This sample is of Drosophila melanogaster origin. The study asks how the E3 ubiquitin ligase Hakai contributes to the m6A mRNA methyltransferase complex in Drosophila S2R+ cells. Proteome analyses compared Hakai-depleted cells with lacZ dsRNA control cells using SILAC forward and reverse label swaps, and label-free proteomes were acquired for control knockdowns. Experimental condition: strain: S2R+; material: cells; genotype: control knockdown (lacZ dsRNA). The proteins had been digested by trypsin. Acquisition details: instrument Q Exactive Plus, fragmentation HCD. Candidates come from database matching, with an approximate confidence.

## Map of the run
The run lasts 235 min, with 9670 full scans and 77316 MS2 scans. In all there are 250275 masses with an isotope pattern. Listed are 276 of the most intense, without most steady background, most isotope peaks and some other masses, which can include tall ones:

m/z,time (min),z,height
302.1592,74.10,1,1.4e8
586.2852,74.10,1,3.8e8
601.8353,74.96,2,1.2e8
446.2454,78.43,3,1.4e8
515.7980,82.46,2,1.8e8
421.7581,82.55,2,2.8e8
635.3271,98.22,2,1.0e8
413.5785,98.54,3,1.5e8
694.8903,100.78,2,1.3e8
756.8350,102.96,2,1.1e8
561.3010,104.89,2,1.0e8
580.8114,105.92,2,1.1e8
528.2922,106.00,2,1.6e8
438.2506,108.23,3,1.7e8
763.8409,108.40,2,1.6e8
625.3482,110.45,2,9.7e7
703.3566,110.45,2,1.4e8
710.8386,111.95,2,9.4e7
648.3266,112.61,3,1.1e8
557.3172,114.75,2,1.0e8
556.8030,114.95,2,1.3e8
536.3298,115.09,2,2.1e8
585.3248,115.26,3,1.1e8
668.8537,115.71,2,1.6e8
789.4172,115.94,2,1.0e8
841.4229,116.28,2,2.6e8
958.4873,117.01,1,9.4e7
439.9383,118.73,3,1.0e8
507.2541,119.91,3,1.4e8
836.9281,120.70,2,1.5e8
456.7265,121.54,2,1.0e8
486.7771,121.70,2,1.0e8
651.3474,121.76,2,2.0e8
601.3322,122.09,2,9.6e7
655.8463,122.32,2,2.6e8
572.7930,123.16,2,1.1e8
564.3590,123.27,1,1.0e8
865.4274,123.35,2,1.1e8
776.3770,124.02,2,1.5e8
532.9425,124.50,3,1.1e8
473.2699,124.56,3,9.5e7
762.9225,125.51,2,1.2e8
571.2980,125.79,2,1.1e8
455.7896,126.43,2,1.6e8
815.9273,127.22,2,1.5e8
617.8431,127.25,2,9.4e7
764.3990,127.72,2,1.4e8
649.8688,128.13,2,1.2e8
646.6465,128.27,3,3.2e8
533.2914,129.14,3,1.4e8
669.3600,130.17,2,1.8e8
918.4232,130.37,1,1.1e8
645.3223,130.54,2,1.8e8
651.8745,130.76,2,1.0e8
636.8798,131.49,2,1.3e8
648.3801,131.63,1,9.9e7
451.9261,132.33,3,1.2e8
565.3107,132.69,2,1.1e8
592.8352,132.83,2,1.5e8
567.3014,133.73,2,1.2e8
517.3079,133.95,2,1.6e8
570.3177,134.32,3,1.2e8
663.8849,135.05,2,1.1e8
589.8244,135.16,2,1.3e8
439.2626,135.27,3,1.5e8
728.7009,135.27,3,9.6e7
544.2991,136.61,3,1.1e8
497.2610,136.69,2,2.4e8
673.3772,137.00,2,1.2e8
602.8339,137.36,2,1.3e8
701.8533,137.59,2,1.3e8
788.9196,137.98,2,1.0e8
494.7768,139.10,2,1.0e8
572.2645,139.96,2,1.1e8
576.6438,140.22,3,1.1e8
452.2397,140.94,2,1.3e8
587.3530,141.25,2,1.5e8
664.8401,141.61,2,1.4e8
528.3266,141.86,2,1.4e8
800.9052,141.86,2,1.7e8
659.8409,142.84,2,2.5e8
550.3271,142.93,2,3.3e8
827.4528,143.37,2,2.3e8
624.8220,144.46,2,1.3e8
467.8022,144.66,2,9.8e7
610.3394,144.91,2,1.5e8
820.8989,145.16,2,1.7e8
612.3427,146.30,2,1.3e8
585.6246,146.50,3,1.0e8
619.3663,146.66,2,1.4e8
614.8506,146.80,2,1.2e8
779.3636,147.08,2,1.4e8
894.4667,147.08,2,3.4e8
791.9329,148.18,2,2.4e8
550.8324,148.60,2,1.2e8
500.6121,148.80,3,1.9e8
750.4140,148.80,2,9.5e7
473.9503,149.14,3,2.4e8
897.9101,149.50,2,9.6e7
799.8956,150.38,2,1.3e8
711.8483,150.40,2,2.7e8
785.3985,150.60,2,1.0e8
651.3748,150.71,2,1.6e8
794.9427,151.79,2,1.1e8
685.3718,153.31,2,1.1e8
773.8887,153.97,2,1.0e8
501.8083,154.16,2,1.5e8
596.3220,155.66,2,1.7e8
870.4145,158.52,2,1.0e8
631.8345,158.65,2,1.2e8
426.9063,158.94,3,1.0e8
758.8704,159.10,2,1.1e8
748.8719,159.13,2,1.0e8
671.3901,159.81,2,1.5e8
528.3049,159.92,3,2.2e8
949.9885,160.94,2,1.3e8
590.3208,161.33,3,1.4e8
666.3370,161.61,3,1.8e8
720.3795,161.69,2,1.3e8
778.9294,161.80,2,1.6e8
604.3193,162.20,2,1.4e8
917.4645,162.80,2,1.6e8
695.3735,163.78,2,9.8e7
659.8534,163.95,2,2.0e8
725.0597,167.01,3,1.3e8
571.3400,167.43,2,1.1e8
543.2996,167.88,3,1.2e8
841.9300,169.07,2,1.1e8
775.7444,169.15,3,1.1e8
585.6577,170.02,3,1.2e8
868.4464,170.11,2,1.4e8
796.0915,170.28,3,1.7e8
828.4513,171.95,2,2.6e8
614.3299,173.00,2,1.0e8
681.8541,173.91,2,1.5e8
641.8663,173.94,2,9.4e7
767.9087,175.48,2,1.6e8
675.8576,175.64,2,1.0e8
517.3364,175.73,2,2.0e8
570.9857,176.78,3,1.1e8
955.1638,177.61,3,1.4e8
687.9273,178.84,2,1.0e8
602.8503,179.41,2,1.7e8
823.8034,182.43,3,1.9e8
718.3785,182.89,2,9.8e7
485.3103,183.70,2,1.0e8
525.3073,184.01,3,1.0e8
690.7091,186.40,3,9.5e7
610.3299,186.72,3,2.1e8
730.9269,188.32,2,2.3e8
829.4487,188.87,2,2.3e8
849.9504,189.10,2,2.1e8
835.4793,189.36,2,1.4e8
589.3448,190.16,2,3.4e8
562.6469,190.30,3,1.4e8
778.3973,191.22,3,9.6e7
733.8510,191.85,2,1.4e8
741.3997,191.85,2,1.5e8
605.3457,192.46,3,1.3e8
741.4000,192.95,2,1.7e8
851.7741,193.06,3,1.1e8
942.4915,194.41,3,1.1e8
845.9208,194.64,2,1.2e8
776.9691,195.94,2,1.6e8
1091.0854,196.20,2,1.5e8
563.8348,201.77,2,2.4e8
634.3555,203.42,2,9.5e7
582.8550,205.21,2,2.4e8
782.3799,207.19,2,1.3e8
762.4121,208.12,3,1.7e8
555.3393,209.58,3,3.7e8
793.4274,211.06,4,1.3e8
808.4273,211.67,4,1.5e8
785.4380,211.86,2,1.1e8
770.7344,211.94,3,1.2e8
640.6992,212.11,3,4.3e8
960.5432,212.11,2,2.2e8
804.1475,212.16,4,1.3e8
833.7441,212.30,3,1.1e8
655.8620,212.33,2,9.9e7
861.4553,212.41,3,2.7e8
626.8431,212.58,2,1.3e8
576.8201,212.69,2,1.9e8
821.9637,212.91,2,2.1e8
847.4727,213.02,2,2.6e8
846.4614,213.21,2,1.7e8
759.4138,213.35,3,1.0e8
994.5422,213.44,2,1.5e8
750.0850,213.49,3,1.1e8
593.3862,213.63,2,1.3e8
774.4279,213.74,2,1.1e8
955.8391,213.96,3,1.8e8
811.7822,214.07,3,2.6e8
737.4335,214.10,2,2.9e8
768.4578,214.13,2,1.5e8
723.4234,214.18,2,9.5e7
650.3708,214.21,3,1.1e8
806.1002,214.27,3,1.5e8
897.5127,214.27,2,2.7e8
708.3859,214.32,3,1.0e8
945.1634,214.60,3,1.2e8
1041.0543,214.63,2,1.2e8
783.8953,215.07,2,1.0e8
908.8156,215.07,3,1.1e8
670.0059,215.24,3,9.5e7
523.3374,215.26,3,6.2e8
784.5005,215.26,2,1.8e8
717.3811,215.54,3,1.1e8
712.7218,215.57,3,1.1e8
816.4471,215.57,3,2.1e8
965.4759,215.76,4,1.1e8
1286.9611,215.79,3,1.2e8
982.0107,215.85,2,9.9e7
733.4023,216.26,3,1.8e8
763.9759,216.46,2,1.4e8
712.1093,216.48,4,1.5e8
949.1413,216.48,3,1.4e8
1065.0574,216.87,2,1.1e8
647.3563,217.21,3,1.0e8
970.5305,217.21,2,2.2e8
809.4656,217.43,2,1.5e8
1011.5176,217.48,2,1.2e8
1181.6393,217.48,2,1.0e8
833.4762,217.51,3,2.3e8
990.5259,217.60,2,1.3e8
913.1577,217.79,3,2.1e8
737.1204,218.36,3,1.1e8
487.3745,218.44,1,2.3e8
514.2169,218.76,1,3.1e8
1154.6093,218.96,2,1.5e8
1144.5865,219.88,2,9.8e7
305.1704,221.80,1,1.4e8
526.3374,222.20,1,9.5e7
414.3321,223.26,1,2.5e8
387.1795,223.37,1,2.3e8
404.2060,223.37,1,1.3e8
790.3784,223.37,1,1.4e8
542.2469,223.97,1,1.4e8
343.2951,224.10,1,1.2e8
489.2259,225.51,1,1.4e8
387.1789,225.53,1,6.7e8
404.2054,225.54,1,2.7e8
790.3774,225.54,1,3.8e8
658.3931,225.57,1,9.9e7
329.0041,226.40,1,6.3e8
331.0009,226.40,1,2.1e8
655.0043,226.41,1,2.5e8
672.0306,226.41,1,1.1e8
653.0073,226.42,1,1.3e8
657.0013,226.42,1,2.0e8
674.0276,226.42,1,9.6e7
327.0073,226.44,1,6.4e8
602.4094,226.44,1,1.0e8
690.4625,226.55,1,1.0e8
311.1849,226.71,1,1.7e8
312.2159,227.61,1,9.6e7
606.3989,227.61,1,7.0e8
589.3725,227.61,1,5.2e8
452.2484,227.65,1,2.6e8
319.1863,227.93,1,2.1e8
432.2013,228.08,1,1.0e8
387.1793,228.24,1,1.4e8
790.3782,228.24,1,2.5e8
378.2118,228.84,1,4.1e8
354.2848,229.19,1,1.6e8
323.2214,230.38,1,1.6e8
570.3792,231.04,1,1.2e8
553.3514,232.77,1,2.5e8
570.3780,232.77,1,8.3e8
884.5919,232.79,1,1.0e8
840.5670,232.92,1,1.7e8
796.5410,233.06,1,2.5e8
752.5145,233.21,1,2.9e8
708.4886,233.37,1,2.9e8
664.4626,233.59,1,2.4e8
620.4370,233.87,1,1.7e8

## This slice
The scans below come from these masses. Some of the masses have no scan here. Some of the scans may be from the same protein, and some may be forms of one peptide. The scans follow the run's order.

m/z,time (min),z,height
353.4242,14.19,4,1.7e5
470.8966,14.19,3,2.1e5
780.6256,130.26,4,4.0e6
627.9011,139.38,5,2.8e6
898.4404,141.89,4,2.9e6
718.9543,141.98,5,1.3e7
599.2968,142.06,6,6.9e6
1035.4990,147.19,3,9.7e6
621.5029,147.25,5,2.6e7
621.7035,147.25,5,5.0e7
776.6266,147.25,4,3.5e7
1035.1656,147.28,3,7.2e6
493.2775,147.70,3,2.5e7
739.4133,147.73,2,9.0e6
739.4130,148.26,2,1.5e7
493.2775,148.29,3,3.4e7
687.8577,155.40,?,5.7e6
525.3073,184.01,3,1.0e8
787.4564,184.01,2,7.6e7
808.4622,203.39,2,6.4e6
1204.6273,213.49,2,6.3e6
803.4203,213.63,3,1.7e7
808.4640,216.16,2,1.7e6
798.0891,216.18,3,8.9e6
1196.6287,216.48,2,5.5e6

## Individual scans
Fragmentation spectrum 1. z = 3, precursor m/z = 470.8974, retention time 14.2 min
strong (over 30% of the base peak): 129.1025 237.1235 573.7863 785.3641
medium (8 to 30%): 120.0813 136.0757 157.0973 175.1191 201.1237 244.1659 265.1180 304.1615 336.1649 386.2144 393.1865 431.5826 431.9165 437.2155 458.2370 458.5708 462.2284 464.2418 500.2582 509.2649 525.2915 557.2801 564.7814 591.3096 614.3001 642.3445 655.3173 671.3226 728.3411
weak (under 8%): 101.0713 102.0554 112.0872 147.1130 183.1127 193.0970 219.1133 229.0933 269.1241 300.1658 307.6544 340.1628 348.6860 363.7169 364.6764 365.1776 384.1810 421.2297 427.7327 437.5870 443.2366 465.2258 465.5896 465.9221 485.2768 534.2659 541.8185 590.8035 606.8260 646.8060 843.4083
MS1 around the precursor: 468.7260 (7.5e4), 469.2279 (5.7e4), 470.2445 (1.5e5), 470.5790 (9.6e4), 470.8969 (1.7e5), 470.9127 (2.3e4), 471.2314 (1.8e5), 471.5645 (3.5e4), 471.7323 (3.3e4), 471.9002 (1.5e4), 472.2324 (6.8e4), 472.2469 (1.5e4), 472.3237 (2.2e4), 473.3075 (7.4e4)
Likeliest peptide: TYEYKRHEER [0.99]
Source protein: GH01576p (msk, Q86NK4)
Identified fragments:
102.0554,E immonium
112.0872,R-NH3 immonium
136.0757,Y immonium
175.1191,y1
237.1235,a2
265.1180,b2
304.1615,y2
427.7327,y6++
437.2155,y9+++
465.2258,p-NH3+++
500.2582,y7-H2O++
509.2649,y7++
564.7814,y8-H2O++
573.7863,y8++
646.8060,y9-NH3++
655.3173,y9++

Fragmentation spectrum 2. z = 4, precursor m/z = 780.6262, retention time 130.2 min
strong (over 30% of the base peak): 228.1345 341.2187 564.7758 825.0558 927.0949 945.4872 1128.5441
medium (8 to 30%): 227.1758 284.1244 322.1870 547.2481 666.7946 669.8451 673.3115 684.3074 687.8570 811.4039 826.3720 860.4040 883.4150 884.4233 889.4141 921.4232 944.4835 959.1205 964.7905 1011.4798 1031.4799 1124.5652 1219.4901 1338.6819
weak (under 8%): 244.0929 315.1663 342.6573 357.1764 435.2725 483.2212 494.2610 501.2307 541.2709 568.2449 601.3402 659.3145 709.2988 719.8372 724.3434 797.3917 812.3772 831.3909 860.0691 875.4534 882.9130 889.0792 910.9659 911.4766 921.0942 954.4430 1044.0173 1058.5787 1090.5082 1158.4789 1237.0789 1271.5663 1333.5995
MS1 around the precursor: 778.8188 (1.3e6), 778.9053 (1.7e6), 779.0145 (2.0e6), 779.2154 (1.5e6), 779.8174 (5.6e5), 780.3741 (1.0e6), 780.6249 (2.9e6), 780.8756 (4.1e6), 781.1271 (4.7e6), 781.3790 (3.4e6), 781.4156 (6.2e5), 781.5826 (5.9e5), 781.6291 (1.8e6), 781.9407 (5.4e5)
Likeliest peptide: NLINSSW(ox)SDHEAKPGEPIPFSIHEQDR [0.65]
Source protein: GH01576p (msk, Q86NK4), if the peptide is right
Identified fragments:
227.1758,internal-LI
228.1345,b2
244.0929,internal-QD
284.1244,internal-PGE
315.1663,internal-INS
341.2187,b3
342.6573,y5++
494.2610,internal-PGEPI
541.2709,y14+++
547.2481,y4
564.7758,y9++
669.8451,y11++
684.3074,y5
797.3917,y6
811.4039,y14++
860.0691,y22+++
860.4040,y22+++ M+1
875.4534,y15++
884.4233,y7
889.0792,y23+++
889.4141,y23+++ M+1
910.9659,y16++
927.0949,y24+++
964.7905,y25+++
1044.0173,y18++
1128.5441,y9
1237.0789,y21-H2O++
1338.6819,y11

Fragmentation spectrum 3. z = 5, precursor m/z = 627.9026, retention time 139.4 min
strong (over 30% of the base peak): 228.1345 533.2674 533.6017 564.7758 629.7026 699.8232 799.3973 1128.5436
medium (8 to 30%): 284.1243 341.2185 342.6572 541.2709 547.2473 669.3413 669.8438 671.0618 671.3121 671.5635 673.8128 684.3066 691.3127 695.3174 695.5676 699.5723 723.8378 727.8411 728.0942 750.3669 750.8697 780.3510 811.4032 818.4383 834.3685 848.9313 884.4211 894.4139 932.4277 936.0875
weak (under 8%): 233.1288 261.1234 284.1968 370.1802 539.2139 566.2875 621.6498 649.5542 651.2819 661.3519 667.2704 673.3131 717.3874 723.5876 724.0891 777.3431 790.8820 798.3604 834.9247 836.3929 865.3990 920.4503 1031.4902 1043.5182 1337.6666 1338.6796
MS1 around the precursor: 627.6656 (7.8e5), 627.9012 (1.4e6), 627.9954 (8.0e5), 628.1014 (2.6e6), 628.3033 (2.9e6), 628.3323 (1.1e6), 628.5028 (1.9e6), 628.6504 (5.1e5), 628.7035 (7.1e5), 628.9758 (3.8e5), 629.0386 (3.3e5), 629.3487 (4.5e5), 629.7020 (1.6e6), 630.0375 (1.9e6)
Likeliest peptide: NLINSSW(diox)SDHEAKPGEPIPFSIHEQDR [0.35]
Source protein: GH01576p (msk, Q86NK4), if the peptide is right
Identified fragments:
228.1345,b2
284.1243,internal-PGE
341.2185,b3
342.6572,y5++
541.2709,y14+++
547.2473,y4
564.7758,y9++
669.8438,y11++
684.3066,y5
811.4032,y14++
836.3929,y21+++
865.3990,y22+++
884.4211,y7
894.4139,y23+++
932.4277,y24+++
1031.4902,y8
1128.5436,y9
1338.6796,y11

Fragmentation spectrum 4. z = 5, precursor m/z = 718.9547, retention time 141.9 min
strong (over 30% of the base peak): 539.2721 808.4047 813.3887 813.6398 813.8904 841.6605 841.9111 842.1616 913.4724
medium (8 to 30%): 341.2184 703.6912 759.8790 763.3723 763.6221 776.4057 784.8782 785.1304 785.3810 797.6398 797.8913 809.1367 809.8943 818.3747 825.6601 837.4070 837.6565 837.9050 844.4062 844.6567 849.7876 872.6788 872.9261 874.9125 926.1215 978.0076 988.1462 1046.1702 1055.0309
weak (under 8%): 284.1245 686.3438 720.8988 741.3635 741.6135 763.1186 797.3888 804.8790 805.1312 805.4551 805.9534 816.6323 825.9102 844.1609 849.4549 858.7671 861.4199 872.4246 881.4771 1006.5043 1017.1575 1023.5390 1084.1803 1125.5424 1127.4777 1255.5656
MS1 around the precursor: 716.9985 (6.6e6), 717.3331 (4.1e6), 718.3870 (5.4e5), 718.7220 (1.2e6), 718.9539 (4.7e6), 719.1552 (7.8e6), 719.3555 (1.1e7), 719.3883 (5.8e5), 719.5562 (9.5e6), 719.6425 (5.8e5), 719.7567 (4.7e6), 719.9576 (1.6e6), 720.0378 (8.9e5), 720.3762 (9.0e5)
Likeliest peptide: NLINSSWSDHEAKPGEPIPFSIHEQDRAM(ox)IR [0.90]
Source protein: GH01576p (msk, Q86NK4)
Identified fragments:
284.1245,internal-PGE
341.2184,b3
539.2721,y13+++
686.3438,y11++
703.6912,y18+++
759.8790,y12++
776.4057,y13-CH4SO++
797.3888,b7-H2O
808.4047,y13++
858.7671,y22+++
881.4771,y15-CH4SO++
913.4724,y15++
926.1215,y24+++
988.1462,y25+++
1006.5043,y17++
1017.1575,y26+++
1046.1702,y27+++
1055.0309,y18++
1084.1803,y28+++

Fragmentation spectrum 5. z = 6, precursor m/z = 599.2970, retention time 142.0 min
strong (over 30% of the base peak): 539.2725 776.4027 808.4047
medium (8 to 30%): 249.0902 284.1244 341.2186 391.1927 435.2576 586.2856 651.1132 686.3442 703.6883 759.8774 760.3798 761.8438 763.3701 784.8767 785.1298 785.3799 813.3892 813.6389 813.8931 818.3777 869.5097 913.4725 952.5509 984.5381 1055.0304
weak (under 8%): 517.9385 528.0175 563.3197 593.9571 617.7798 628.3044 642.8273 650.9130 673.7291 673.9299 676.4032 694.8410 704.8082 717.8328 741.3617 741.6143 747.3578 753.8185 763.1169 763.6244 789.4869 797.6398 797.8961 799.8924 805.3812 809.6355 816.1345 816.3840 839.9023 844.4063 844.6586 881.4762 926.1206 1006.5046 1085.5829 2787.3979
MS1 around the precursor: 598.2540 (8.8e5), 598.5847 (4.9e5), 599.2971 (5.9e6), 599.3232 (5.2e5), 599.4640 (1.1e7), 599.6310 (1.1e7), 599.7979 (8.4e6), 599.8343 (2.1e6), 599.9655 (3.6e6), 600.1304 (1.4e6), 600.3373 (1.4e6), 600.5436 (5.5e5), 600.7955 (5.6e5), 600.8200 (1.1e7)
The same neutral mass as scan 4, in a different charge state and at about the same time. The peaks in common include scan 4's y12++, y13++, y13+++, y15++, y17++, y18++, y18+++ and y24+++.
Likeliest peptide: NLINSSWSDHEAKPGEPIPFSIHEQDRAM(ox)IR [0.90]
Source protein: GH01576p (msk, Q86NK4)
Identified fragments:
284.1244,internal-PGE
341.2186,b3
391.1927,y9+++
539.2725,y13+++
586.2856,y9++
642.8273,y10++
686.3442,y11++
703.6883,y18+++
759.8774,y12++
760.3798,y6-NH3
776.4027,y13-CH4SO++
799.8924,y13-NH3++
808.4047,y13++
881.4762,y15-CH4SO++
913.4725,y15++
926.1206,y24+++
1006.5046,y17++
1055.0304,y18++

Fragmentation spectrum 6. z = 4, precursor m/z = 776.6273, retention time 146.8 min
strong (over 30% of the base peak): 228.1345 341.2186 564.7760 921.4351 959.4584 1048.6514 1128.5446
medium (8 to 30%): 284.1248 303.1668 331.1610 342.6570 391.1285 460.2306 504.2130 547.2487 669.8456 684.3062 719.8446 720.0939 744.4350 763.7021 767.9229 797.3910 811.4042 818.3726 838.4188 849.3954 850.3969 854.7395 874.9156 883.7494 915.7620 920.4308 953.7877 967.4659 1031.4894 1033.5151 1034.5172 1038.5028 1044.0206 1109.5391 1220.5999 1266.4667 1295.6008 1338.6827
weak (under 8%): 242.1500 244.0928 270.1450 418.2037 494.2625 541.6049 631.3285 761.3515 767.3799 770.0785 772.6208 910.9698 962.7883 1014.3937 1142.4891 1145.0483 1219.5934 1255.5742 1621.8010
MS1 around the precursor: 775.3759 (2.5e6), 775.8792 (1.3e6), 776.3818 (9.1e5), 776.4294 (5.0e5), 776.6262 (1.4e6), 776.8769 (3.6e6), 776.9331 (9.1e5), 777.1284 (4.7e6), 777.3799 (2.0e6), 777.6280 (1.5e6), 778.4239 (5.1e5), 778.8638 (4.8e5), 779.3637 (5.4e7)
Against scan 4, this peptide measures about 487.26 Da lighter. Shared peaks include that scan's b3. Moved by the same mass, divided by the ion's charge: scan 4's y13++ to 564.7760 (y9++ here), y15++ to 669.8456 (y11++ here), y18++ to 811.4042 (y14++ here), y24+++ to 763.7021 (y20+++ here), y26+++ to 854.7395 (y22+++ here).
Likeliest peptide: NLINSSWSDHEAKPGEPIPFSIHEQDR [0.99]
Source protein: GH01576p (msk, Q86NK4)
Identified fragments:
228.1345,b2
244.0928,internal-QD
284.1248,internal-PGE
341.2186,b3
342.6570,y5++
418.2037,y3
494.2625,internal-PGEPI
547.2487,y4
564.7760,y9++
669.8456,y11++
684.3062,y5
719.8446,y25++++
720.0939,y25++++ M+1
763.7021,y20+++
797.3910,y6
811.4042,y14++
854.7395,y22+++
883.7494,y23+++
910.9698,y16++
959.4584,y25+++
1031.4894,y8
1044.0206,y18++
1128.5446,y9
1145.0483,y20++
1338.6827,y11
1621.8010,y14

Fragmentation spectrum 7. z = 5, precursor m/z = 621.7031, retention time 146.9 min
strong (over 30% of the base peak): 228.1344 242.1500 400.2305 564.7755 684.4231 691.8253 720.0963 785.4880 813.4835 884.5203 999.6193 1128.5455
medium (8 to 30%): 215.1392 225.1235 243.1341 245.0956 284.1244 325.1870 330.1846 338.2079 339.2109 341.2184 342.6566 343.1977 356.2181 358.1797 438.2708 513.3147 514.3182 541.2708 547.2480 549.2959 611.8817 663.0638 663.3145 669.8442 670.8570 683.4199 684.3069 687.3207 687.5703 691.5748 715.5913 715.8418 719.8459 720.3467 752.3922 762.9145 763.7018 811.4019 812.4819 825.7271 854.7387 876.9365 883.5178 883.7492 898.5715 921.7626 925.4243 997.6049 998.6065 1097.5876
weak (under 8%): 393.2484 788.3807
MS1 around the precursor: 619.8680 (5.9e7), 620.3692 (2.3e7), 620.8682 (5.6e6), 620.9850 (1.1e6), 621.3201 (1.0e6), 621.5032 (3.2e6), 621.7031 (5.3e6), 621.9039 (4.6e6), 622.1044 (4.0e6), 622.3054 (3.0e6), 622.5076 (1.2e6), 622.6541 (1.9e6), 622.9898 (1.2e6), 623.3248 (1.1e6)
Likeliest peptide: NLINSSWSDHEAKPGEPIPFSIHEQDR as its M+1 isotope [0.85]
Source protein: GH01576p (msk, Q86NK4)
Identified fragments:
228.1344,b2
284.1244,internal-PGE
341.2184,b3
342.6566,y5++
541.2708,y14+++
547.2480,y4
564.7755,y9++
669.8442,y11++
684.3069,y5
763.7018,y20+++
811.4019,y14++
825.7271,y21+++
854.7387,y22+++
883.7492,y23+++
921.7626,y24+++
1128.5455,y9

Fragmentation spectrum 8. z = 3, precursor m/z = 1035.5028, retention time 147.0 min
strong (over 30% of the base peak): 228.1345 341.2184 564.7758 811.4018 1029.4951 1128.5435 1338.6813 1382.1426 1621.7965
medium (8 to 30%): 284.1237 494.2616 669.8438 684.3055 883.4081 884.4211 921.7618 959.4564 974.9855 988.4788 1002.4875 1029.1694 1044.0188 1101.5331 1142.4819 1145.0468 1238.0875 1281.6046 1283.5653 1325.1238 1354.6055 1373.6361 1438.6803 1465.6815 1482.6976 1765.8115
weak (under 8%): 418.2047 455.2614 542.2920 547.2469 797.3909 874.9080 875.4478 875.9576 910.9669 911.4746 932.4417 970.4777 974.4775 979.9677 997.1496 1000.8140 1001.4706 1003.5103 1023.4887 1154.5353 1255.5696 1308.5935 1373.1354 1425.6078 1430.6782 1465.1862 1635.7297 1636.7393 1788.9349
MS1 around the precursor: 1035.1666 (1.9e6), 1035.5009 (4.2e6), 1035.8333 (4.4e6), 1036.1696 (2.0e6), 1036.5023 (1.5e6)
Likeliest peptide: NLINSSWSDHEAKPGEPIPFSIHEQDR as its M+1 isotope [0.99]
Source protein: GH01576p (msk, Q86NK4)
Identified fragments:
228.1345,b2
284.1237,internal-PGE
341.2184,b3
418.2047,y3
455.2614,b4
494.2616,internal-PGEPI
542.2920,b5
547.2469,y4
564.7758,y9++
669.8438,y11++
684.3055,y5
797.3909,y6
811.4018,y14++
875.4478,y15++
883.4081,b16++
884.4211,y7
910.9669,y16++
911.4746,y16++ M+1
921.7618,y24+++
959.4564,y25+++
979.9677,b18-NH3++
988.4788,b18++
997.1496,y26+++
1029.1694,p-H2O+++
1029.4951,p-NH3+++
1044.0188,y18++
1101.5331,y19++
1128.5435,y9
1145.0468,y20++
1238.0875,y21++
1255.5696,a11
1281.6046,y22++
1283.5653,b11
1325.1238,y23++
1338.6813,y11
1354.6055,b12
1373.1354,y24-H2O++
1373.6361,y24-NH3++
1382.1426,y24++
1438.6803,y25++
1465.1862,b26++
1465.6815,b13-NH3
1482.6976,b13
1621.7965,y14
1765.8115,b16

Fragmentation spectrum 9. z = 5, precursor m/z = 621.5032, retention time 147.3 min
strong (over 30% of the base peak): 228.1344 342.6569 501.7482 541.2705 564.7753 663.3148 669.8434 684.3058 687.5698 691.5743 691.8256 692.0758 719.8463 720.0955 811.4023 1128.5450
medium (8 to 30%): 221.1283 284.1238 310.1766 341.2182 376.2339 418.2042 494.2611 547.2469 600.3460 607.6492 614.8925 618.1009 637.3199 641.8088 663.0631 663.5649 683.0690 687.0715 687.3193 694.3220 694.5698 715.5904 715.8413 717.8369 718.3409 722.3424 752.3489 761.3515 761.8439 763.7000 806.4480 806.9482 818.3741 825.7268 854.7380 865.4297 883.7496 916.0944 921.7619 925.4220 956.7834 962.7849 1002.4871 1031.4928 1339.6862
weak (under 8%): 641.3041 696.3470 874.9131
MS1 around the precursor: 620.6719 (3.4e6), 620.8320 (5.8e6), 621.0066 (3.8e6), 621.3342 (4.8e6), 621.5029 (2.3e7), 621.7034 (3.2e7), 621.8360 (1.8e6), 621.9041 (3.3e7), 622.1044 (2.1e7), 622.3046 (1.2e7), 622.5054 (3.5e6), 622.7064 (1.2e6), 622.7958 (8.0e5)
Same neutral mass as scan 6, at another charge and at about the same time. Recurring here: that scan's y8, y9, y9++, y11++, y14++, y20+++, y22+++ and y23+++.
Likeliest peptide: NLINSSWSDHEAKPGEPIPFSIHEQDR [0.99]
Source protein: GH01576p (msk, Q86NK4)
Identified fragments:
228.1344,b2
284.1238,internal-PGE
341.2182,b3
342.6569,y5++
418.2042,y3
494.2611,internal-PGEPI
541.2705,y14+++
547.2469,y4
564.7753,y9++
607.6492,y16+++
618.1009,p-NH3^5
669.8434,y11++
684.3058,y5
696.3470,y18+++
763.7000,y20+++
811.4023,y14++
825.7268,y21+++
854.7380,y22+++
883.7496,y23+++
921.7619,y24+++
1031.4928,y8
1128.5450,y9

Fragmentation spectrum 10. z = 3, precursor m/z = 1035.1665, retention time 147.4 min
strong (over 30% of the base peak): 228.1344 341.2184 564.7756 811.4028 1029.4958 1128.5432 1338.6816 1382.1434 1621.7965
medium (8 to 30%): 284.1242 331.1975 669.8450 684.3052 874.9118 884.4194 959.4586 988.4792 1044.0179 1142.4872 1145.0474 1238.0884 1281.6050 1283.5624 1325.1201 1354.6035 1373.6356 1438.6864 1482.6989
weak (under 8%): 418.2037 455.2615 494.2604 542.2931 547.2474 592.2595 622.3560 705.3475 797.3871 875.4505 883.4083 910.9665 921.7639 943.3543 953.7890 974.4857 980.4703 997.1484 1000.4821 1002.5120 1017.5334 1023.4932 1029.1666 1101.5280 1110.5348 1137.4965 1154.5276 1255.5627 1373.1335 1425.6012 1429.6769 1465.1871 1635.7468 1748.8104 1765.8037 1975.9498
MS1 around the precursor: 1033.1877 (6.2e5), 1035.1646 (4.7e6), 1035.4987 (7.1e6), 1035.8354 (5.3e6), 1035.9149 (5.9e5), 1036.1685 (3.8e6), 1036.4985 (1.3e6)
Same neutral mass as scan 9, in a different charge state and at about the same time. Shared peaks include scan 9's y3, y4, y5, y9, y9++, y11++, y14++ and y24+++.
Likeliest peptide: NLINSSWSDHEAKPGEPIPFSIHEQDR [0.99]
Source protein: GH01576p (msk, Q86NK4)
Identified fragments:
228.1344,b2
284.1242,internal-PGE
341.2184,b3
418.2037,y3
455.2615,b4
494.2604,internal-PGEPI
542.2931,b5
547.2474,y4
564.7756,y9++
669.8450,y11++
684.3052,y5
797.3871,y6
811.4028,y14++
875.4505,y15++
883.4083,b16++
884.4194,y7
910.9665,y16++
921.7639,y24+++
959.4586,y25+++
988.4792,b18++
997.1484,y26+++
1029.1666,p-H2O+++
1029.4958,p-NH3+++
1044.0179,y18++
1101.5280,y19++
1110.5348,b20++
1128.5432,y9
1137.4965,b10-NH3
1145.0474,y20++
1154.5276,b10
1238.0884,y21++
1255.5627,a11
1281.6050,y22++
1283.5624,b11
1325.1201,y23++
1338.6816,y11
1354.6035,b12
1373.1335,y24-H2O++
1373.6356,y24-NH3++
1382.1434,y24++
1429.6769,y25-H2O++
1438.6864,y25++
1465.1871,b26++
1482.6989,b13
1621.7965,y14
1765.8037,b16
1975.9498,b18

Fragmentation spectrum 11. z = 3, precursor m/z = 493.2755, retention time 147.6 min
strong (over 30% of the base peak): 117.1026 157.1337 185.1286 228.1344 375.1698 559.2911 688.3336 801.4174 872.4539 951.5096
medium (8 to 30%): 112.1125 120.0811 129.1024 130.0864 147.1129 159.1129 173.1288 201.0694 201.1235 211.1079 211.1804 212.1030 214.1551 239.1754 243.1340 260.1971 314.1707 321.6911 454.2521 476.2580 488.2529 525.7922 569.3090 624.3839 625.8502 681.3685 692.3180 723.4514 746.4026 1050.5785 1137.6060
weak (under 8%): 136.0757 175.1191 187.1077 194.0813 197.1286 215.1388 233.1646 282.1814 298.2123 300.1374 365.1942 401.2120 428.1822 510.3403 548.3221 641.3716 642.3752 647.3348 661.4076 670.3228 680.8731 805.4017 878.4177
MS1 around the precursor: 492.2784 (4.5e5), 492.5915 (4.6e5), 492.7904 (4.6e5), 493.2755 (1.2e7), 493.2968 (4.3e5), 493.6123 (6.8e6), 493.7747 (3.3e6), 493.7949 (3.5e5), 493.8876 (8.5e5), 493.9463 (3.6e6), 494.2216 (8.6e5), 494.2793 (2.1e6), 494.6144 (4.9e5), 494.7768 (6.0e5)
Likeliest peptide: VQLSVC(nem)VNHIIK [0.99]
Source protein: GH01576p (msk, Q86NK4)
Identified fragments:
129.1024,y1-H2O
130.0864,y1-NH3
147.1129,y1
211.1079,b2-NH3
228.1344,b2
260.1971,y2
365.1942,internal-NHI
476.2580,y7++
510.3403,y4
525.7922,y8++
569.3090,y9++
624.3839,y5
625.8502,y10++
680.8731,y11-H2O++
681.3685,y11-NH3++
723.4514,y6
951.5096,y7
1050.5785,y8
1137.6060,y9

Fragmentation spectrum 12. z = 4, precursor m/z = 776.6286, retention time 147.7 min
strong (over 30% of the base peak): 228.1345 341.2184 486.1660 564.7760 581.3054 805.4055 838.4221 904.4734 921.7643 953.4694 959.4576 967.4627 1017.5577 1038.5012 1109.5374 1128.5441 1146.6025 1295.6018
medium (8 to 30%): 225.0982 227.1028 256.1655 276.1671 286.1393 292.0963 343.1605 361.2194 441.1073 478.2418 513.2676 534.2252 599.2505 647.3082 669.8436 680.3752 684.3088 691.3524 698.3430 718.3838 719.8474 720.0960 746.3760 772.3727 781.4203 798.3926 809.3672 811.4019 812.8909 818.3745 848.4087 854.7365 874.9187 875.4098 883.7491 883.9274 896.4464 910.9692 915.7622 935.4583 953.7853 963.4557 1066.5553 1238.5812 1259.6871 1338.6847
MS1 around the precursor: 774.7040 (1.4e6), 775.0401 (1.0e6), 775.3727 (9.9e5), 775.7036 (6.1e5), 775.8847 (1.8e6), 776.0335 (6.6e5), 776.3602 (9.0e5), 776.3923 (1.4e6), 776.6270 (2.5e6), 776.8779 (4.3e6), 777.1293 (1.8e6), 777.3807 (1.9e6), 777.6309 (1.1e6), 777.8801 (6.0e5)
The same precursor as scan 6. Shared peaks include scan 6's y11, y11++, y14++, y16++, y22+++, y23+++, y25+++ and y25++++.
Likeliest peptide: NLINSSWSDHEAKPGEPIPFSIHEQDR [0.90]
Source protein: GH01576p (msk, Q86NK4)
Identified fragments:
228.1345,b2
341.2184,b3
564.7760,y9++
669.8436,y11++
684.3088,y5
719.8474,y25++++
720.0960,y25++++ M+1
772.3727,p-NH3++++
811.4019,y14++
854.7365,y22+++
883.7491,y23+++
910.9692,y16++
921.7643,y24+++
959.4576,y25+++
1128.5441,y9
1338.6847,y11

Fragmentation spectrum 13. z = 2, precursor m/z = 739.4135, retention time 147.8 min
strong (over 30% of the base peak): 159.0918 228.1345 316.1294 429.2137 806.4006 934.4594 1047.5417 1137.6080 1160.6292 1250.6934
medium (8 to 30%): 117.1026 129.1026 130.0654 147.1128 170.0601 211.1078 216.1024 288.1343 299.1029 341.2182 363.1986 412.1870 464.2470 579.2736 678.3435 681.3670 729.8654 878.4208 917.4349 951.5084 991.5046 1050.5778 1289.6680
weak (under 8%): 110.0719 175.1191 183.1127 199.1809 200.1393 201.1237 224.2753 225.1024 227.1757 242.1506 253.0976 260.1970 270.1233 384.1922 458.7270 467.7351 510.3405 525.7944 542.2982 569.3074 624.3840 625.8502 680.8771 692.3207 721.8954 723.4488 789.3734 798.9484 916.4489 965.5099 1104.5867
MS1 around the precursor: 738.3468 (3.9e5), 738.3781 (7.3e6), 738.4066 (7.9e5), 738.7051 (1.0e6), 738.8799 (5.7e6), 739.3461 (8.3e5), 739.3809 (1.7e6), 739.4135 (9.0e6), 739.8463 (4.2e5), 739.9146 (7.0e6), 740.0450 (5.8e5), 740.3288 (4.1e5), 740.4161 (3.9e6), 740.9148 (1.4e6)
The same neutral mass as scan 11, at another charge and at about the same time. Shared peaks include that scan's y5, y6, y7, y8, y8++, y9, y9++ and y10++.
Likeliest peptide: VQLSVC(nem)VNHIIK [0.99]
Source protein: GH01576p (msk, Q86NK4)
Identified fragments:
110.0719,H immonium
129.1026,y1-H2O
147.1128,y1
200.1393,a2
211.1078,b2-NH3
228.1345,b2
260.1970,y2
341.2182,b3
510.3405,y4
525.7944,y8++
569.3074,y9++
624.3840,y5
625.8502,y10++
680.8771,y11-H2O++
681.3670,y11-NH3++
723.4488,y6
951.5084,y7
1050.5778,y8
1137.6080,y9
1250.6934,y10
Probably co-isolated: WELLQQVDTSTR (2+), giving y1 175.1191, b2 316.1294, y3 363.1986, b3 429.2137, y4 464.2470, b4 542.2982, y5 579.2736, y6 678.3435, y7 806.4006, y8 934.4594, y9 1047.5417, y10 1160.6292, y11 1289.6680

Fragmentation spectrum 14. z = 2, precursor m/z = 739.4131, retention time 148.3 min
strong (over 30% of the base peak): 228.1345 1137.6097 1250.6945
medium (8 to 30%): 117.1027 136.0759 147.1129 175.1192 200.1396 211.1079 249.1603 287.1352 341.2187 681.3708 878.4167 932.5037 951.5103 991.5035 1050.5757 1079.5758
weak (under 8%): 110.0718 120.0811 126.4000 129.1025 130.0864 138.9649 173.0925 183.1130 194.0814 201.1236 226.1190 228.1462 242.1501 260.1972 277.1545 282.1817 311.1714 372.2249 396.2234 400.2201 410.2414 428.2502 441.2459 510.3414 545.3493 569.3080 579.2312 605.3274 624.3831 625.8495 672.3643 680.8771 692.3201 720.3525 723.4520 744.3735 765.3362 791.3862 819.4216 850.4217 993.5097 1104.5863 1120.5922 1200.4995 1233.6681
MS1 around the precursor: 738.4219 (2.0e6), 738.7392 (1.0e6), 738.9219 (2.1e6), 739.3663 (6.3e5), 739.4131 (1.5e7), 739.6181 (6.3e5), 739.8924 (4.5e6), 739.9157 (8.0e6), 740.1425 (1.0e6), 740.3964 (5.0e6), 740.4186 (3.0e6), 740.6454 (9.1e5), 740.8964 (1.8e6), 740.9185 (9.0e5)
The same precursor as scan 13 and at about the same time. Recurring here: scan 13's y5, y6, y7, y8, y9, y9++, y10 and y10++.
Likeliest peptide: VQLSVC(nem)VNHIIK [0.99]
Source protein: GH01576p (msk, Q86NK4)
Identified fragments:
110.0718,H immonium
129.1025,y1-H2O
130.0864,y1-NH3
147.1129,y1
183.1130,internal-LS-H2O
200.1396,a2
201.1236,internal-LS
211.1079,b2-NH3
228.1345,b2
242.1501,internal-QL
260.1972,y2
341.2187,b3
410.2414,b4-H2O
428.2502,b4
510.3414,y4
569.3080,y9++
579.2312,internal-C(nem)VNH
624.3831,y5
625.8495,y10++
680.8771,y11-H2O++
681.3708,y11-NH3++
723.4520,y6
951.5103,y7
1050.5757,y8
1120.5922,y9-NH3
1137.6097,y9
1233.6681,y10-NH3
1250.6945,y10
Probably co-isolated: TANIFLVDGSNSLK (2+), giving b2 173.0925, b3 287.1352, b4 400.2201, y6 605.3274, y7 720.3525, y8 819.4216, y9 932.5037, y10 1079.5758

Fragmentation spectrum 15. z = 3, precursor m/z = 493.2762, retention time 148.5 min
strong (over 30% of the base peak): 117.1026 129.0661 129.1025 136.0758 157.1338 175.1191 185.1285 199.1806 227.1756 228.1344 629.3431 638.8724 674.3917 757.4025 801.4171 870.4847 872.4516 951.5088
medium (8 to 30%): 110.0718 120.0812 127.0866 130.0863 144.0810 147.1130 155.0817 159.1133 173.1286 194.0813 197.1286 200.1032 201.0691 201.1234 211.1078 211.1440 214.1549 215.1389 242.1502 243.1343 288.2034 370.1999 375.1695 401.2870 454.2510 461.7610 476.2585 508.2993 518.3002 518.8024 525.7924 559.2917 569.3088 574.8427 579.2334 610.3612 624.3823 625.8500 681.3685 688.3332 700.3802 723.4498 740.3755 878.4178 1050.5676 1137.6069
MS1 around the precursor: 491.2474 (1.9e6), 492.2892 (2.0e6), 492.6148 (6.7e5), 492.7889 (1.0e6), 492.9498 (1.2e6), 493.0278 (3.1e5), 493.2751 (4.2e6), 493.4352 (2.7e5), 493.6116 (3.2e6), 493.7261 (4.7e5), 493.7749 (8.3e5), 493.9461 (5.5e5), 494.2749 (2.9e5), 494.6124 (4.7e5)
The same precursor as scan 11. Shared peaks include that scan's y6, y7, y7++, y8, y8++, y9, y9++ and y10++.
Likeliest peptide: VQLSVC(nem)VNHIIK [0.99]
Source protein: GH01576p (msk, Q86NK4)
Identified fragments:
110.0718,H immonium
129.1025,y1-H2O
130.0863,y1-NH3
147.1130,y1
211.1078,b2-NH3
228.1344,b2
476.2585,y7++
525.7924,y8++
569.3088,y9++
624.3823,y5
625.8500,y10++
681.3685,y11-NH3++
723.4498,y6
951.5088,y7
1050.5676,y8
1137.6069,y9

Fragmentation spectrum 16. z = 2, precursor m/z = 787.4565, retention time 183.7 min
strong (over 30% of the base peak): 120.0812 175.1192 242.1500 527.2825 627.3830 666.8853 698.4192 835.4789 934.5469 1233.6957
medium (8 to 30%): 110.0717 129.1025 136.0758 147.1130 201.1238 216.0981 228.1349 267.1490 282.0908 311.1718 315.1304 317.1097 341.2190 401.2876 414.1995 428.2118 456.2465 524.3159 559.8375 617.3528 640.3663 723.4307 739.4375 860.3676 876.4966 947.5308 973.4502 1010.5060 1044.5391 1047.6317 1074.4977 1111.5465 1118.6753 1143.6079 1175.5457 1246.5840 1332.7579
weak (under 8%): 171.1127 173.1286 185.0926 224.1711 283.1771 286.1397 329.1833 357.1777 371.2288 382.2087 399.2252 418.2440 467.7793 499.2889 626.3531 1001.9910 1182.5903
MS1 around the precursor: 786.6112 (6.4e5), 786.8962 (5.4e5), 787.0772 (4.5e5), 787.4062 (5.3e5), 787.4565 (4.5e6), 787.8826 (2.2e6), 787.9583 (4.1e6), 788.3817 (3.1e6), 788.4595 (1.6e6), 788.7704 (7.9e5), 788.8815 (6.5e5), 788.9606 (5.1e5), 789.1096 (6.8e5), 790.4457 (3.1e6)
Likeliest peptide: GAIVDAIVHAPELIR [0.99]
Source protein: GH01576p (msk, Q86NK4)
Identified fragments:
110.0717,H immonium
175.1192,y1
242.1500,b3
286.1397,internal-VDA
341.2190,b4
399.2252,internal-AIVD
401.2876,y3
418.2440,y7++
456.2465,b5
467.7793,y8++
499.2889,a6
524.3159,y9++
527.2825,b6
559.8375,y10++
617.3528,y11++
627.3830,y5
640.3663,b7
666.8853,y12++
698.4192,y6
723.4307,y13++
739.4375,b8
835.4789,y7
876.4966,b9
934.5469,y8
947.5308,b10
1047.6317,y9
1118.6753,y10
1233.6957,y11
1332.7579,y12
Probably co-isolated: GASLATTLM(ox)DLYM(ox)R (2+), giving b3 216.0981, b4 329.1833, y6 860.3676, y7 973.4502, y8 1074.4977, y9 1175.5457, y10 1246.5840

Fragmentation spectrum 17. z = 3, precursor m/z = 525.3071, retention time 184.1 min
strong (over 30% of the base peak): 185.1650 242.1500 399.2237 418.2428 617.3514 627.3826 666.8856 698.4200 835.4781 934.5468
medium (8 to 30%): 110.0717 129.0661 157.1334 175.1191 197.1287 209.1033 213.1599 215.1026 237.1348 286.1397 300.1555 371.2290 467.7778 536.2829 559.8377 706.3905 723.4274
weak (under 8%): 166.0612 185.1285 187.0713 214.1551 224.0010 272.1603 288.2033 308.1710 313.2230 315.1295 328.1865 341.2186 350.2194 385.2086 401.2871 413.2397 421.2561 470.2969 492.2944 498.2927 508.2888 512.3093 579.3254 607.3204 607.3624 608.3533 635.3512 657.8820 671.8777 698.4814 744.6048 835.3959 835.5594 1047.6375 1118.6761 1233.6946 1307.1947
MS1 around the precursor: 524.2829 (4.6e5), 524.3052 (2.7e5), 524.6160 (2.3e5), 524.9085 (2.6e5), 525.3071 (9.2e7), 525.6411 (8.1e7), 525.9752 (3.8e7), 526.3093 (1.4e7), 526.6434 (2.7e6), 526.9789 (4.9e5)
The same neutral mass as scan 16, in a different charge state and at about the same time. Recurring here: that scan's y8++, y9, y10, y10++, y11, y11++, y12++ and y13++.
Likeliest peptide: GAIVDAIVHAPELIR [0.99]
Source protein: GH01576p (msk, Q86NK4)
Identified fragments:
110.0717,H immonium
129.0661,b2
157.1334,internal-AI-CO
175.1191,y1
185.1285,internal-AI
185.1650,internal-IV-CO
187.0713,internal-DA
209.1033,internal-HA
213.1599,internal-IV
214.1551,a3
215.1026,internal-VD
237.1348,internal-VH
242.1500,b3
286.1397,internal-VDA
288.2033,y2
300.1555,internal-DAI
308.1710,internal-VHA
313.2230,a4
328.1865,internal-IVD
341.2186,b4
350.2194,internal-IVH
399.2237,internal-AIVD
401.2871,y3
418.2428,y7++
421.2561,internal-AIVH
467.7778,y8++
559.8377,y10++
617.3514,y11++
627.3826,y5
657.8820,y12-H2O++
666.8856,y12++
698.4200,y6
723.4274,y13++
835.4781,y7
934.5468,y8
1047.6375,y9
1118.6761,y10
1233.6946,y11

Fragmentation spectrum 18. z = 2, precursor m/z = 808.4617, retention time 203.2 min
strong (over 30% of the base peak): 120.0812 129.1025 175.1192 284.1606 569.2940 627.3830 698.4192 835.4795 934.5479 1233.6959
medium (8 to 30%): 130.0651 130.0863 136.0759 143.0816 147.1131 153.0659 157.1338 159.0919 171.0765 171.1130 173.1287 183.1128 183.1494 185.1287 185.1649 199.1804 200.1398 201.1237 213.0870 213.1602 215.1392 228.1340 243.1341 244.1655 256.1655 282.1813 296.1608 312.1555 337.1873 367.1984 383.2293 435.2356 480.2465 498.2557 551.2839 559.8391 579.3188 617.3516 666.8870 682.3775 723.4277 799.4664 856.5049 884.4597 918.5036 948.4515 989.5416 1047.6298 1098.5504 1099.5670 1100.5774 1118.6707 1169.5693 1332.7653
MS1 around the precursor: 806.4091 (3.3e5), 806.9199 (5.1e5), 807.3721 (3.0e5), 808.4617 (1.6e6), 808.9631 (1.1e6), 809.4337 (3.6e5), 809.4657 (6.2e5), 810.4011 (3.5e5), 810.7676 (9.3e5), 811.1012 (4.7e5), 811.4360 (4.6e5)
Compared with scan 17, the neutral mass is about 42.01 Da heavier. Recurring here: that scan's y8, y9, y10, y10++, y11, y11++, y12++ and y13++. Shifted by that mass: scan 17's b2 to 171.0765, b3 to 284.1606, b4 to 383.2293.
Likeliest peptide: (ac)-GAIVDAIVHAPELIR [0.70]
Source protein: GH01576p (msk, Q86NK4), if the peptide is right
Identified fragments:
143.0816,a2
153.0659,b2-H2O
157.1338,internal-AI-CO
171.0765,b2
175.1192,y1
185.1287,internal-AI
185.1649,internal-IV-CO
213.1602,internal-IV
215.1392,internal-EL-CO
243.1341,internal-EL
256.1655,a3
284.1606,b3
383.2293,b4
480.2465,b5-H2O
498.2557,b5
551.2839,b6-H2O
559.8391,y10++
569.2940,b6
617.3516,y11++
627.3830,y5
666.8870,y12++
682.3775,b7
698.4192,y6
723.4277,y13++
835.4795,y7
918.5036,b9
934.5479,y8
989.5416,b10
1047.6298,y9
1118.6707,y10
1233.6959,y11
1332.7653,y12

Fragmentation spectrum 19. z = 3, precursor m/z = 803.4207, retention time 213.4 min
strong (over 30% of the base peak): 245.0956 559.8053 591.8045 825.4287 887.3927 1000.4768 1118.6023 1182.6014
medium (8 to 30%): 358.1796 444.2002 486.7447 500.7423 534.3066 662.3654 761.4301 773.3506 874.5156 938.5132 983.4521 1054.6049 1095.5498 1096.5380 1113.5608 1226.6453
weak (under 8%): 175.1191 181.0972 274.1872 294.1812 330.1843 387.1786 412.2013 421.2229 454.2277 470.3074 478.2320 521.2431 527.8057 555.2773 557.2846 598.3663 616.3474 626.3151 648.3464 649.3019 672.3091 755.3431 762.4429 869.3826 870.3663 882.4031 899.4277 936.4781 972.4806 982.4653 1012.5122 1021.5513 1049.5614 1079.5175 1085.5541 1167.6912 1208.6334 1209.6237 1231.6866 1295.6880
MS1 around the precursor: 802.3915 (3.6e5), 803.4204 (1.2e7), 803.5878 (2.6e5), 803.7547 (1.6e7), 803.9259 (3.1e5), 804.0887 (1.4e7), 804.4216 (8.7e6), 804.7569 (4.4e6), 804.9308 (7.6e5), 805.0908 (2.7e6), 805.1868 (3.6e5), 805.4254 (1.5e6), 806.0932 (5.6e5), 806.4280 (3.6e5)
Likeliest peptide: TPLNEAM(ox)NLLLPMIYQLM(diox)VR [0.50] or TPLNEAM(ox)NLLLPM(diox)IYQLMVR [0.40]
The site of the modification is ambiguous.
Source protein: GH01576p (msk, Q86NK4)
Identified fragments, assuming the first:
175.1191,y1
181.0972,b2-H2O
274.1872,y2
294.1812,b3-H2O
454.2277,internal-PLNE
555.2773,b5
591.8045,y9++
626.3151,b6
648.3464,y10++
755.3431,b7-H2O
761.4301,y12++
773.3506,b7
869.3826,b8-H2O
870.3663,b8-NH3
887.3927,b8
936.4781,b9-CH4SO
972.4806,a9
982.4653,b9-H2O
983.4521,b9-NH3
1000.4768,b9
1049.5614,b10-CH4SO
1085.5541,y8
1095.5498,b10-H2O
1096.5380,b10-NH3
1113.5608,b10
1182.6014,y9
1208.6334,b11-H2O
1209.6237,b11-NH3
1226.6453,b11
1295.6880,y10

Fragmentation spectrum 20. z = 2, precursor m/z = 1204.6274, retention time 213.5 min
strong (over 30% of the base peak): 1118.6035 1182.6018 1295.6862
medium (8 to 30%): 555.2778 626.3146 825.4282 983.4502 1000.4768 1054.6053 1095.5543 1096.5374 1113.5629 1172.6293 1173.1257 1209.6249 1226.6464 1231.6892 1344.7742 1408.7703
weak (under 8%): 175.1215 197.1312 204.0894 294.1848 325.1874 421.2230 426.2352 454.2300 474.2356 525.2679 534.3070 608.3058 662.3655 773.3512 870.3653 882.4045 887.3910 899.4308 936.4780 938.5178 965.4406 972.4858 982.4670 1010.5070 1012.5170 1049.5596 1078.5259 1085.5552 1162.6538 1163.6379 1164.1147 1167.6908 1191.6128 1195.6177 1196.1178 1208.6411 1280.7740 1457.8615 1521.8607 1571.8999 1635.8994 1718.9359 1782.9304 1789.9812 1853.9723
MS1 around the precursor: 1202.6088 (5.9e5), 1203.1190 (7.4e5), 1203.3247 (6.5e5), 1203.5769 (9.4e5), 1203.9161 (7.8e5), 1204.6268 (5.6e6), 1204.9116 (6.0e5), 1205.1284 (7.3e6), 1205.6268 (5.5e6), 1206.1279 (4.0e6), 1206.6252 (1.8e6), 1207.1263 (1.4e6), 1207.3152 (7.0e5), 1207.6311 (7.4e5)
Likeliest peptide: TPLNEAM(ox)NLLLPMIYQLM(diox)VR [0.45] or TPLNEAM(ox)NLLLPM(diox)IYQLMVR [0.40]
The site of the modification is ambiguous.
Source protein: GH01576p (msk, Q86NK4)
Identified fragments, assuming the first:
175.1215,y1
294.1848,b3-H2O
325.1874,internal-PLN
426.2352,b4
454.2300,internal-PLNE
525.2679,internal-PLNEA
555.2778,b5
608.3058,b6-H2O
626.3146,b6
773.3512,b7
870.3653,b8-NH3
887.3910,b8
936.4780,b9-CH4SO
972.4858,a9
982.4670,b9-H2O
983.4502,b9-NH3
1000.4768,b9
1049.5596,b10-CH4SO
1085.5552,y8
1095.5543,b10-H2O
1096.5374,b10-NH3
1113.5629,b10
1162.6538,b11-CH4SO
1172.6293,p-CH4SO++
1173.1257,p-CH4SO++ M+1
1182.6018,y9
1195.6177,p-H2O++
1196.1178,p-NH3++
1208.6411,b11-H2O
1209.6249,b11-NH3
1226.6464,b11
1295.6862,y10
1408.7703,y11
1521.8607,y12
1635.8994,y13
1718.9359,y14-CH4SO
1782.9304,y14
1789.9812,y15-CH4SO
1853.9723,y15

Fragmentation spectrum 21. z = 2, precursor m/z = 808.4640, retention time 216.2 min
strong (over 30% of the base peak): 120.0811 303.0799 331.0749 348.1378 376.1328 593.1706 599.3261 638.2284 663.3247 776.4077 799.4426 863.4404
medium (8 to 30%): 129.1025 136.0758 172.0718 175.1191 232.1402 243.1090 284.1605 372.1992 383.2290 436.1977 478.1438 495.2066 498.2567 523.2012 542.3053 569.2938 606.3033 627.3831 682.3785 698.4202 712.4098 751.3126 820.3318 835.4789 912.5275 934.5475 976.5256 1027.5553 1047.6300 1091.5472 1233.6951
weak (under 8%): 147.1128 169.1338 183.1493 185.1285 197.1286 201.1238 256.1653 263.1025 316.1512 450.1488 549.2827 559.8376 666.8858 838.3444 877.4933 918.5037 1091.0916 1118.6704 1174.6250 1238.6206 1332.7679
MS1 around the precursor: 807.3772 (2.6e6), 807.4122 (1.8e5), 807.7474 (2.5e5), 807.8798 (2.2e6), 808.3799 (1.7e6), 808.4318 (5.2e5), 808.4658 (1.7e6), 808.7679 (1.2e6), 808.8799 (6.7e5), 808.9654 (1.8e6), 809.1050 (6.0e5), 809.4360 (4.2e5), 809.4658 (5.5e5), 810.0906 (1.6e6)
Compared with scan 17, the neutral mass is about 42.01 Da heavier. Shared peaks include scan 17's y6, y7, y8, y9, y10, y10++, y11 and y12++. Shifted by that mass: that scan's b3 to 284.1605, b4 to 383.2290.
Likeliest peptide: (ac)-GAIVDAIVHAPELIR [0.65]
Source protein: GH01576p (msk, Q86NK4), if the peptide is right
Identified fragments:
175.1191,y1
256.1653,a3
284.1605,b3
383.2290,b4
498.2567,b5
559.8376,y10++
569.2938,b6
627.3831,y5
666.8858,y12++
682.3785,b7
698.4202,y6
835.4789,y7
918.5037,b9
934.5475,y8
1047.6300,y9
1118.6704,y10
1233.6951,y11
1332.7679,y12

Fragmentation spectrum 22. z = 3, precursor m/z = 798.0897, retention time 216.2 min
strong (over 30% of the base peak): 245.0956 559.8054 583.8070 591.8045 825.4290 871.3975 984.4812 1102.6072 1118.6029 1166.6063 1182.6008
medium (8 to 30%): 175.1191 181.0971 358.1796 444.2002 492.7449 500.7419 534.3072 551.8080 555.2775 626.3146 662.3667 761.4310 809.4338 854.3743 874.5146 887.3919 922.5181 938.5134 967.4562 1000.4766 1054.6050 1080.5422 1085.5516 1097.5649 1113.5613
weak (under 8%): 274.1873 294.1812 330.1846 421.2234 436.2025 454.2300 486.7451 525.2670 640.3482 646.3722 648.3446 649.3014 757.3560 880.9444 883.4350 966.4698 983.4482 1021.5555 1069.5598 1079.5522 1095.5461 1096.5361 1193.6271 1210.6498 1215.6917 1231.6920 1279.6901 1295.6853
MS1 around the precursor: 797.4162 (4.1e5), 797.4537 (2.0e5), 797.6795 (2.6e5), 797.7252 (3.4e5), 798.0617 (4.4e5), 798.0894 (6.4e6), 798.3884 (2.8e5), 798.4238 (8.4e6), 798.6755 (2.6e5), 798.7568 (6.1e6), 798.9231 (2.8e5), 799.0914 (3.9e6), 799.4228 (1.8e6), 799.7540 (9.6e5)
Likeliest peptide: TPLNEAMNLLLPM(ox)IYQLM(ox)VR [0.98]
Source protein: GH01576p (msk, Q86NK4)
Identified fragments:
175.1191,y1
181.0971,b2-H2O
245.0956,internal-PM(ox)
274.1873,y2
294.1812,b3-H2O
358.1796,internal-LPM(ox)
421.2234,y3
454.2300,internal-PLNE
525.2670,internal-PLNEA
534.3072,y4
555.2775,b5
559.8054,y9-CH4SO++
591.8045,y9++
626.3146,b6
648.3446,y10++
649.3014,internal-PM(ox)IYQ
662.3667,y5
757.3560,b7
761.4310,y12++
825.4290,y6
854.3743,b8-NH3
871.3975,b8
874.5146,y7-CH4SO
938.5134,y7
966.4698,b9-H2O
967.4562,b9-NH3
984.4812,b9
1021.5555,y8-CH4SO
1079.5522,b10-H2O
1080.5422,b10-NH3
1085.5516,y8
1097.5649,b10
1118.6029,y9-CH4SO
1182.6008,y9
1193.6271,b11-NH3
1210.6498,b11
1231.6920,y10-CH4SO
1295.6853,y10

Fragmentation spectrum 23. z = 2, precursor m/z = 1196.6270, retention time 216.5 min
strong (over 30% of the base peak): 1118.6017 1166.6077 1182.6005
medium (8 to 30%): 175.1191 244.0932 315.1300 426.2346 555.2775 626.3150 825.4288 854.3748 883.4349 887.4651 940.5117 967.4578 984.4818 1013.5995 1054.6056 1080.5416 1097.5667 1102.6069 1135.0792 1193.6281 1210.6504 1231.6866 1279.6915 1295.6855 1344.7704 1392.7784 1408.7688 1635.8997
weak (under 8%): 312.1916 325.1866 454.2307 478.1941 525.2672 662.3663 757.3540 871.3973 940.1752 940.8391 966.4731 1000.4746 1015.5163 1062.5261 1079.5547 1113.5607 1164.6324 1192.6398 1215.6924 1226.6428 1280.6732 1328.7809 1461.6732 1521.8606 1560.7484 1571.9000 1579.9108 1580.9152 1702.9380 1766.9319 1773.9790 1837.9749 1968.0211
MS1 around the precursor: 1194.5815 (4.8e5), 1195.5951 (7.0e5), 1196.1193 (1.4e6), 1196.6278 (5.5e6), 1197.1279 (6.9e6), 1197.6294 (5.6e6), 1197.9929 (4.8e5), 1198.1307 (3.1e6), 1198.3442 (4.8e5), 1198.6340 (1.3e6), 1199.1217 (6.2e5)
The same neutral mass as scan 22, at another charge and at about the same time. Shared peaks include scan 22's b9, b10, b11, y1, y5, y6, y9 and y10.
Likeliest peptide: TPLNEAMNLLLPM(ox)IYQLM(ox)VR [0.99]
Source protein: GH01576p (msk, Q86NK4)
Identified fragments:
175.1191,y1
244.0932,internal-NE
312.1916,b3
315.1300,internal-NEA
325.1866,internal-PLN
426.2346,b4
454.2307,internal-PLNE
525.2672,internal-PLNEA
555.2775,b5
626.3150,b6
662.3663,y5
757.3540,b7
825.4288,y6
854.3748,b8-NH3
871.3973,b8
966.4731,b9-H2O
967.4578,b9-NH3
984.4818,b9
1079.5547,b10-H2O
1080.5416,b10-NH3
1097.5667,b10
1118.6017,y9-CH4SO
1164.6324,p-CH4SO++
1182.6005,y9
1192.6398,b11-H2O
1193.6281,b11-NH3
1210.6504,b11
1231.6866,y10-CH4SO
1295.6855,y10
1344.7704,y11-CH4SO
1408.7688,y11
1521.8606,y12
1571.9000,y13-CH4SO
1635.8997,y13
1702.9380,y14-CH4SO
1766.9319,y14
1773.9790,y15-CH4SO
1837.9749,y15

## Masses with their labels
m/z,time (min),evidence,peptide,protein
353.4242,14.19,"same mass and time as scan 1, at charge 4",TYEYKRHEER,msk
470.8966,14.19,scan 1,TYEYKRHEER,msk
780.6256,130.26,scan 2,NLINSSW(ox)SDHEAKPGEPIPFSIHEQDR (uncertain),"msk, if the peptide is right"
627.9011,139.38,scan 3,NLINSSW(diox)SDHEAKPGEPIPFSIHEQDR (only a guess),"msk, if the peptide is right"
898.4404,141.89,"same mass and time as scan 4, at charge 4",NLINSSWSDHEAKPGEPIPFSIHEQDRAM(ox)IR,msk
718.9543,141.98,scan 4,NLINSSWSDHEAKPGEPIPFSIHEQDRAM(ox)IR,msk
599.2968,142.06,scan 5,NLINSSWSDHEAKPGEPIPFSIHEQDRAM(ox)IR,msk
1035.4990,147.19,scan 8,NLINSSWSDHEAKPGEPIPFSIHEQDR as its M+1 isotope,msk
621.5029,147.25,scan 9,NLINSSWSDHEAKPGEPIPFSIHEQDR,msk
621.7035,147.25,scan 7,NLINSSWSDHEAKPGEPIPFSIHEQDR as its M+1 isotope,msk
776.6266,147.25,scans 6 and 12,NLINSSWSDHEAKPGEPIPFSIHEQDR,msk
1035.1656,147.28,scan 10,NLINSSWSDHEAKPGEPIPFSIHEQDR,msk
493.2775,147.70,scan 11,VQLSVC(nem)VNHIIK,msk
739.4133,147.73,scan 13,VQLSVC(nem)VNHIIK,msk
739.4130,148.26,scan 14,VQLSVC(nem)VNHIIK,msk
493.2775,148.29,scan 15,VQLSVC(nem)VNHIIK,msk
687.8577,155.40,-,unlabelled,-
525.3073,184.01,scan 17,GAIVDAIVHAPELIR,msk
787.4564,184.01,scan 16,GAIVDAIVHAPELIR,msk
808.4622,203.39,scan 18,(ac)-GAIVDAIVHAPELIR (uncertain),"msk, if the peptide is right"
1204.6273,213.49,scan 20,TPLNEAM(ox)NLLLPMIYQLM(diox)VR (site uncertain),msk
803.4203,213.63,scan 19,TPLNEAM(ox)NLLLPMIYQLM(diox)VR (site uncertain),msk
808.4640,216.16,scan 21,(ac)-GAIVDAIVHAPELIR (uncertain),"msk, if the peptide is right"
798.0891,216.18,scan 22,TPLNEAMNLLLPM(ox)IYQLM(ox)VR,msk
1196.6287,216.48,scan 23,TPLNEAMNLLLPM(ox)IYQLM(ox)VR,msk

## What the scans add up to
- Scans 1, 4, 5, 6, 7, 8, 9, 10, 11, 12, 13, 14, 15, 16, 17, 19, 20, 22 and 23: 6 peptides of GH01576p (msk, Q86NK4). These scans cover residues 64-121 and 160-189 of its 1049 residues. Scans 2, 3, 18 and 21 may belong here too.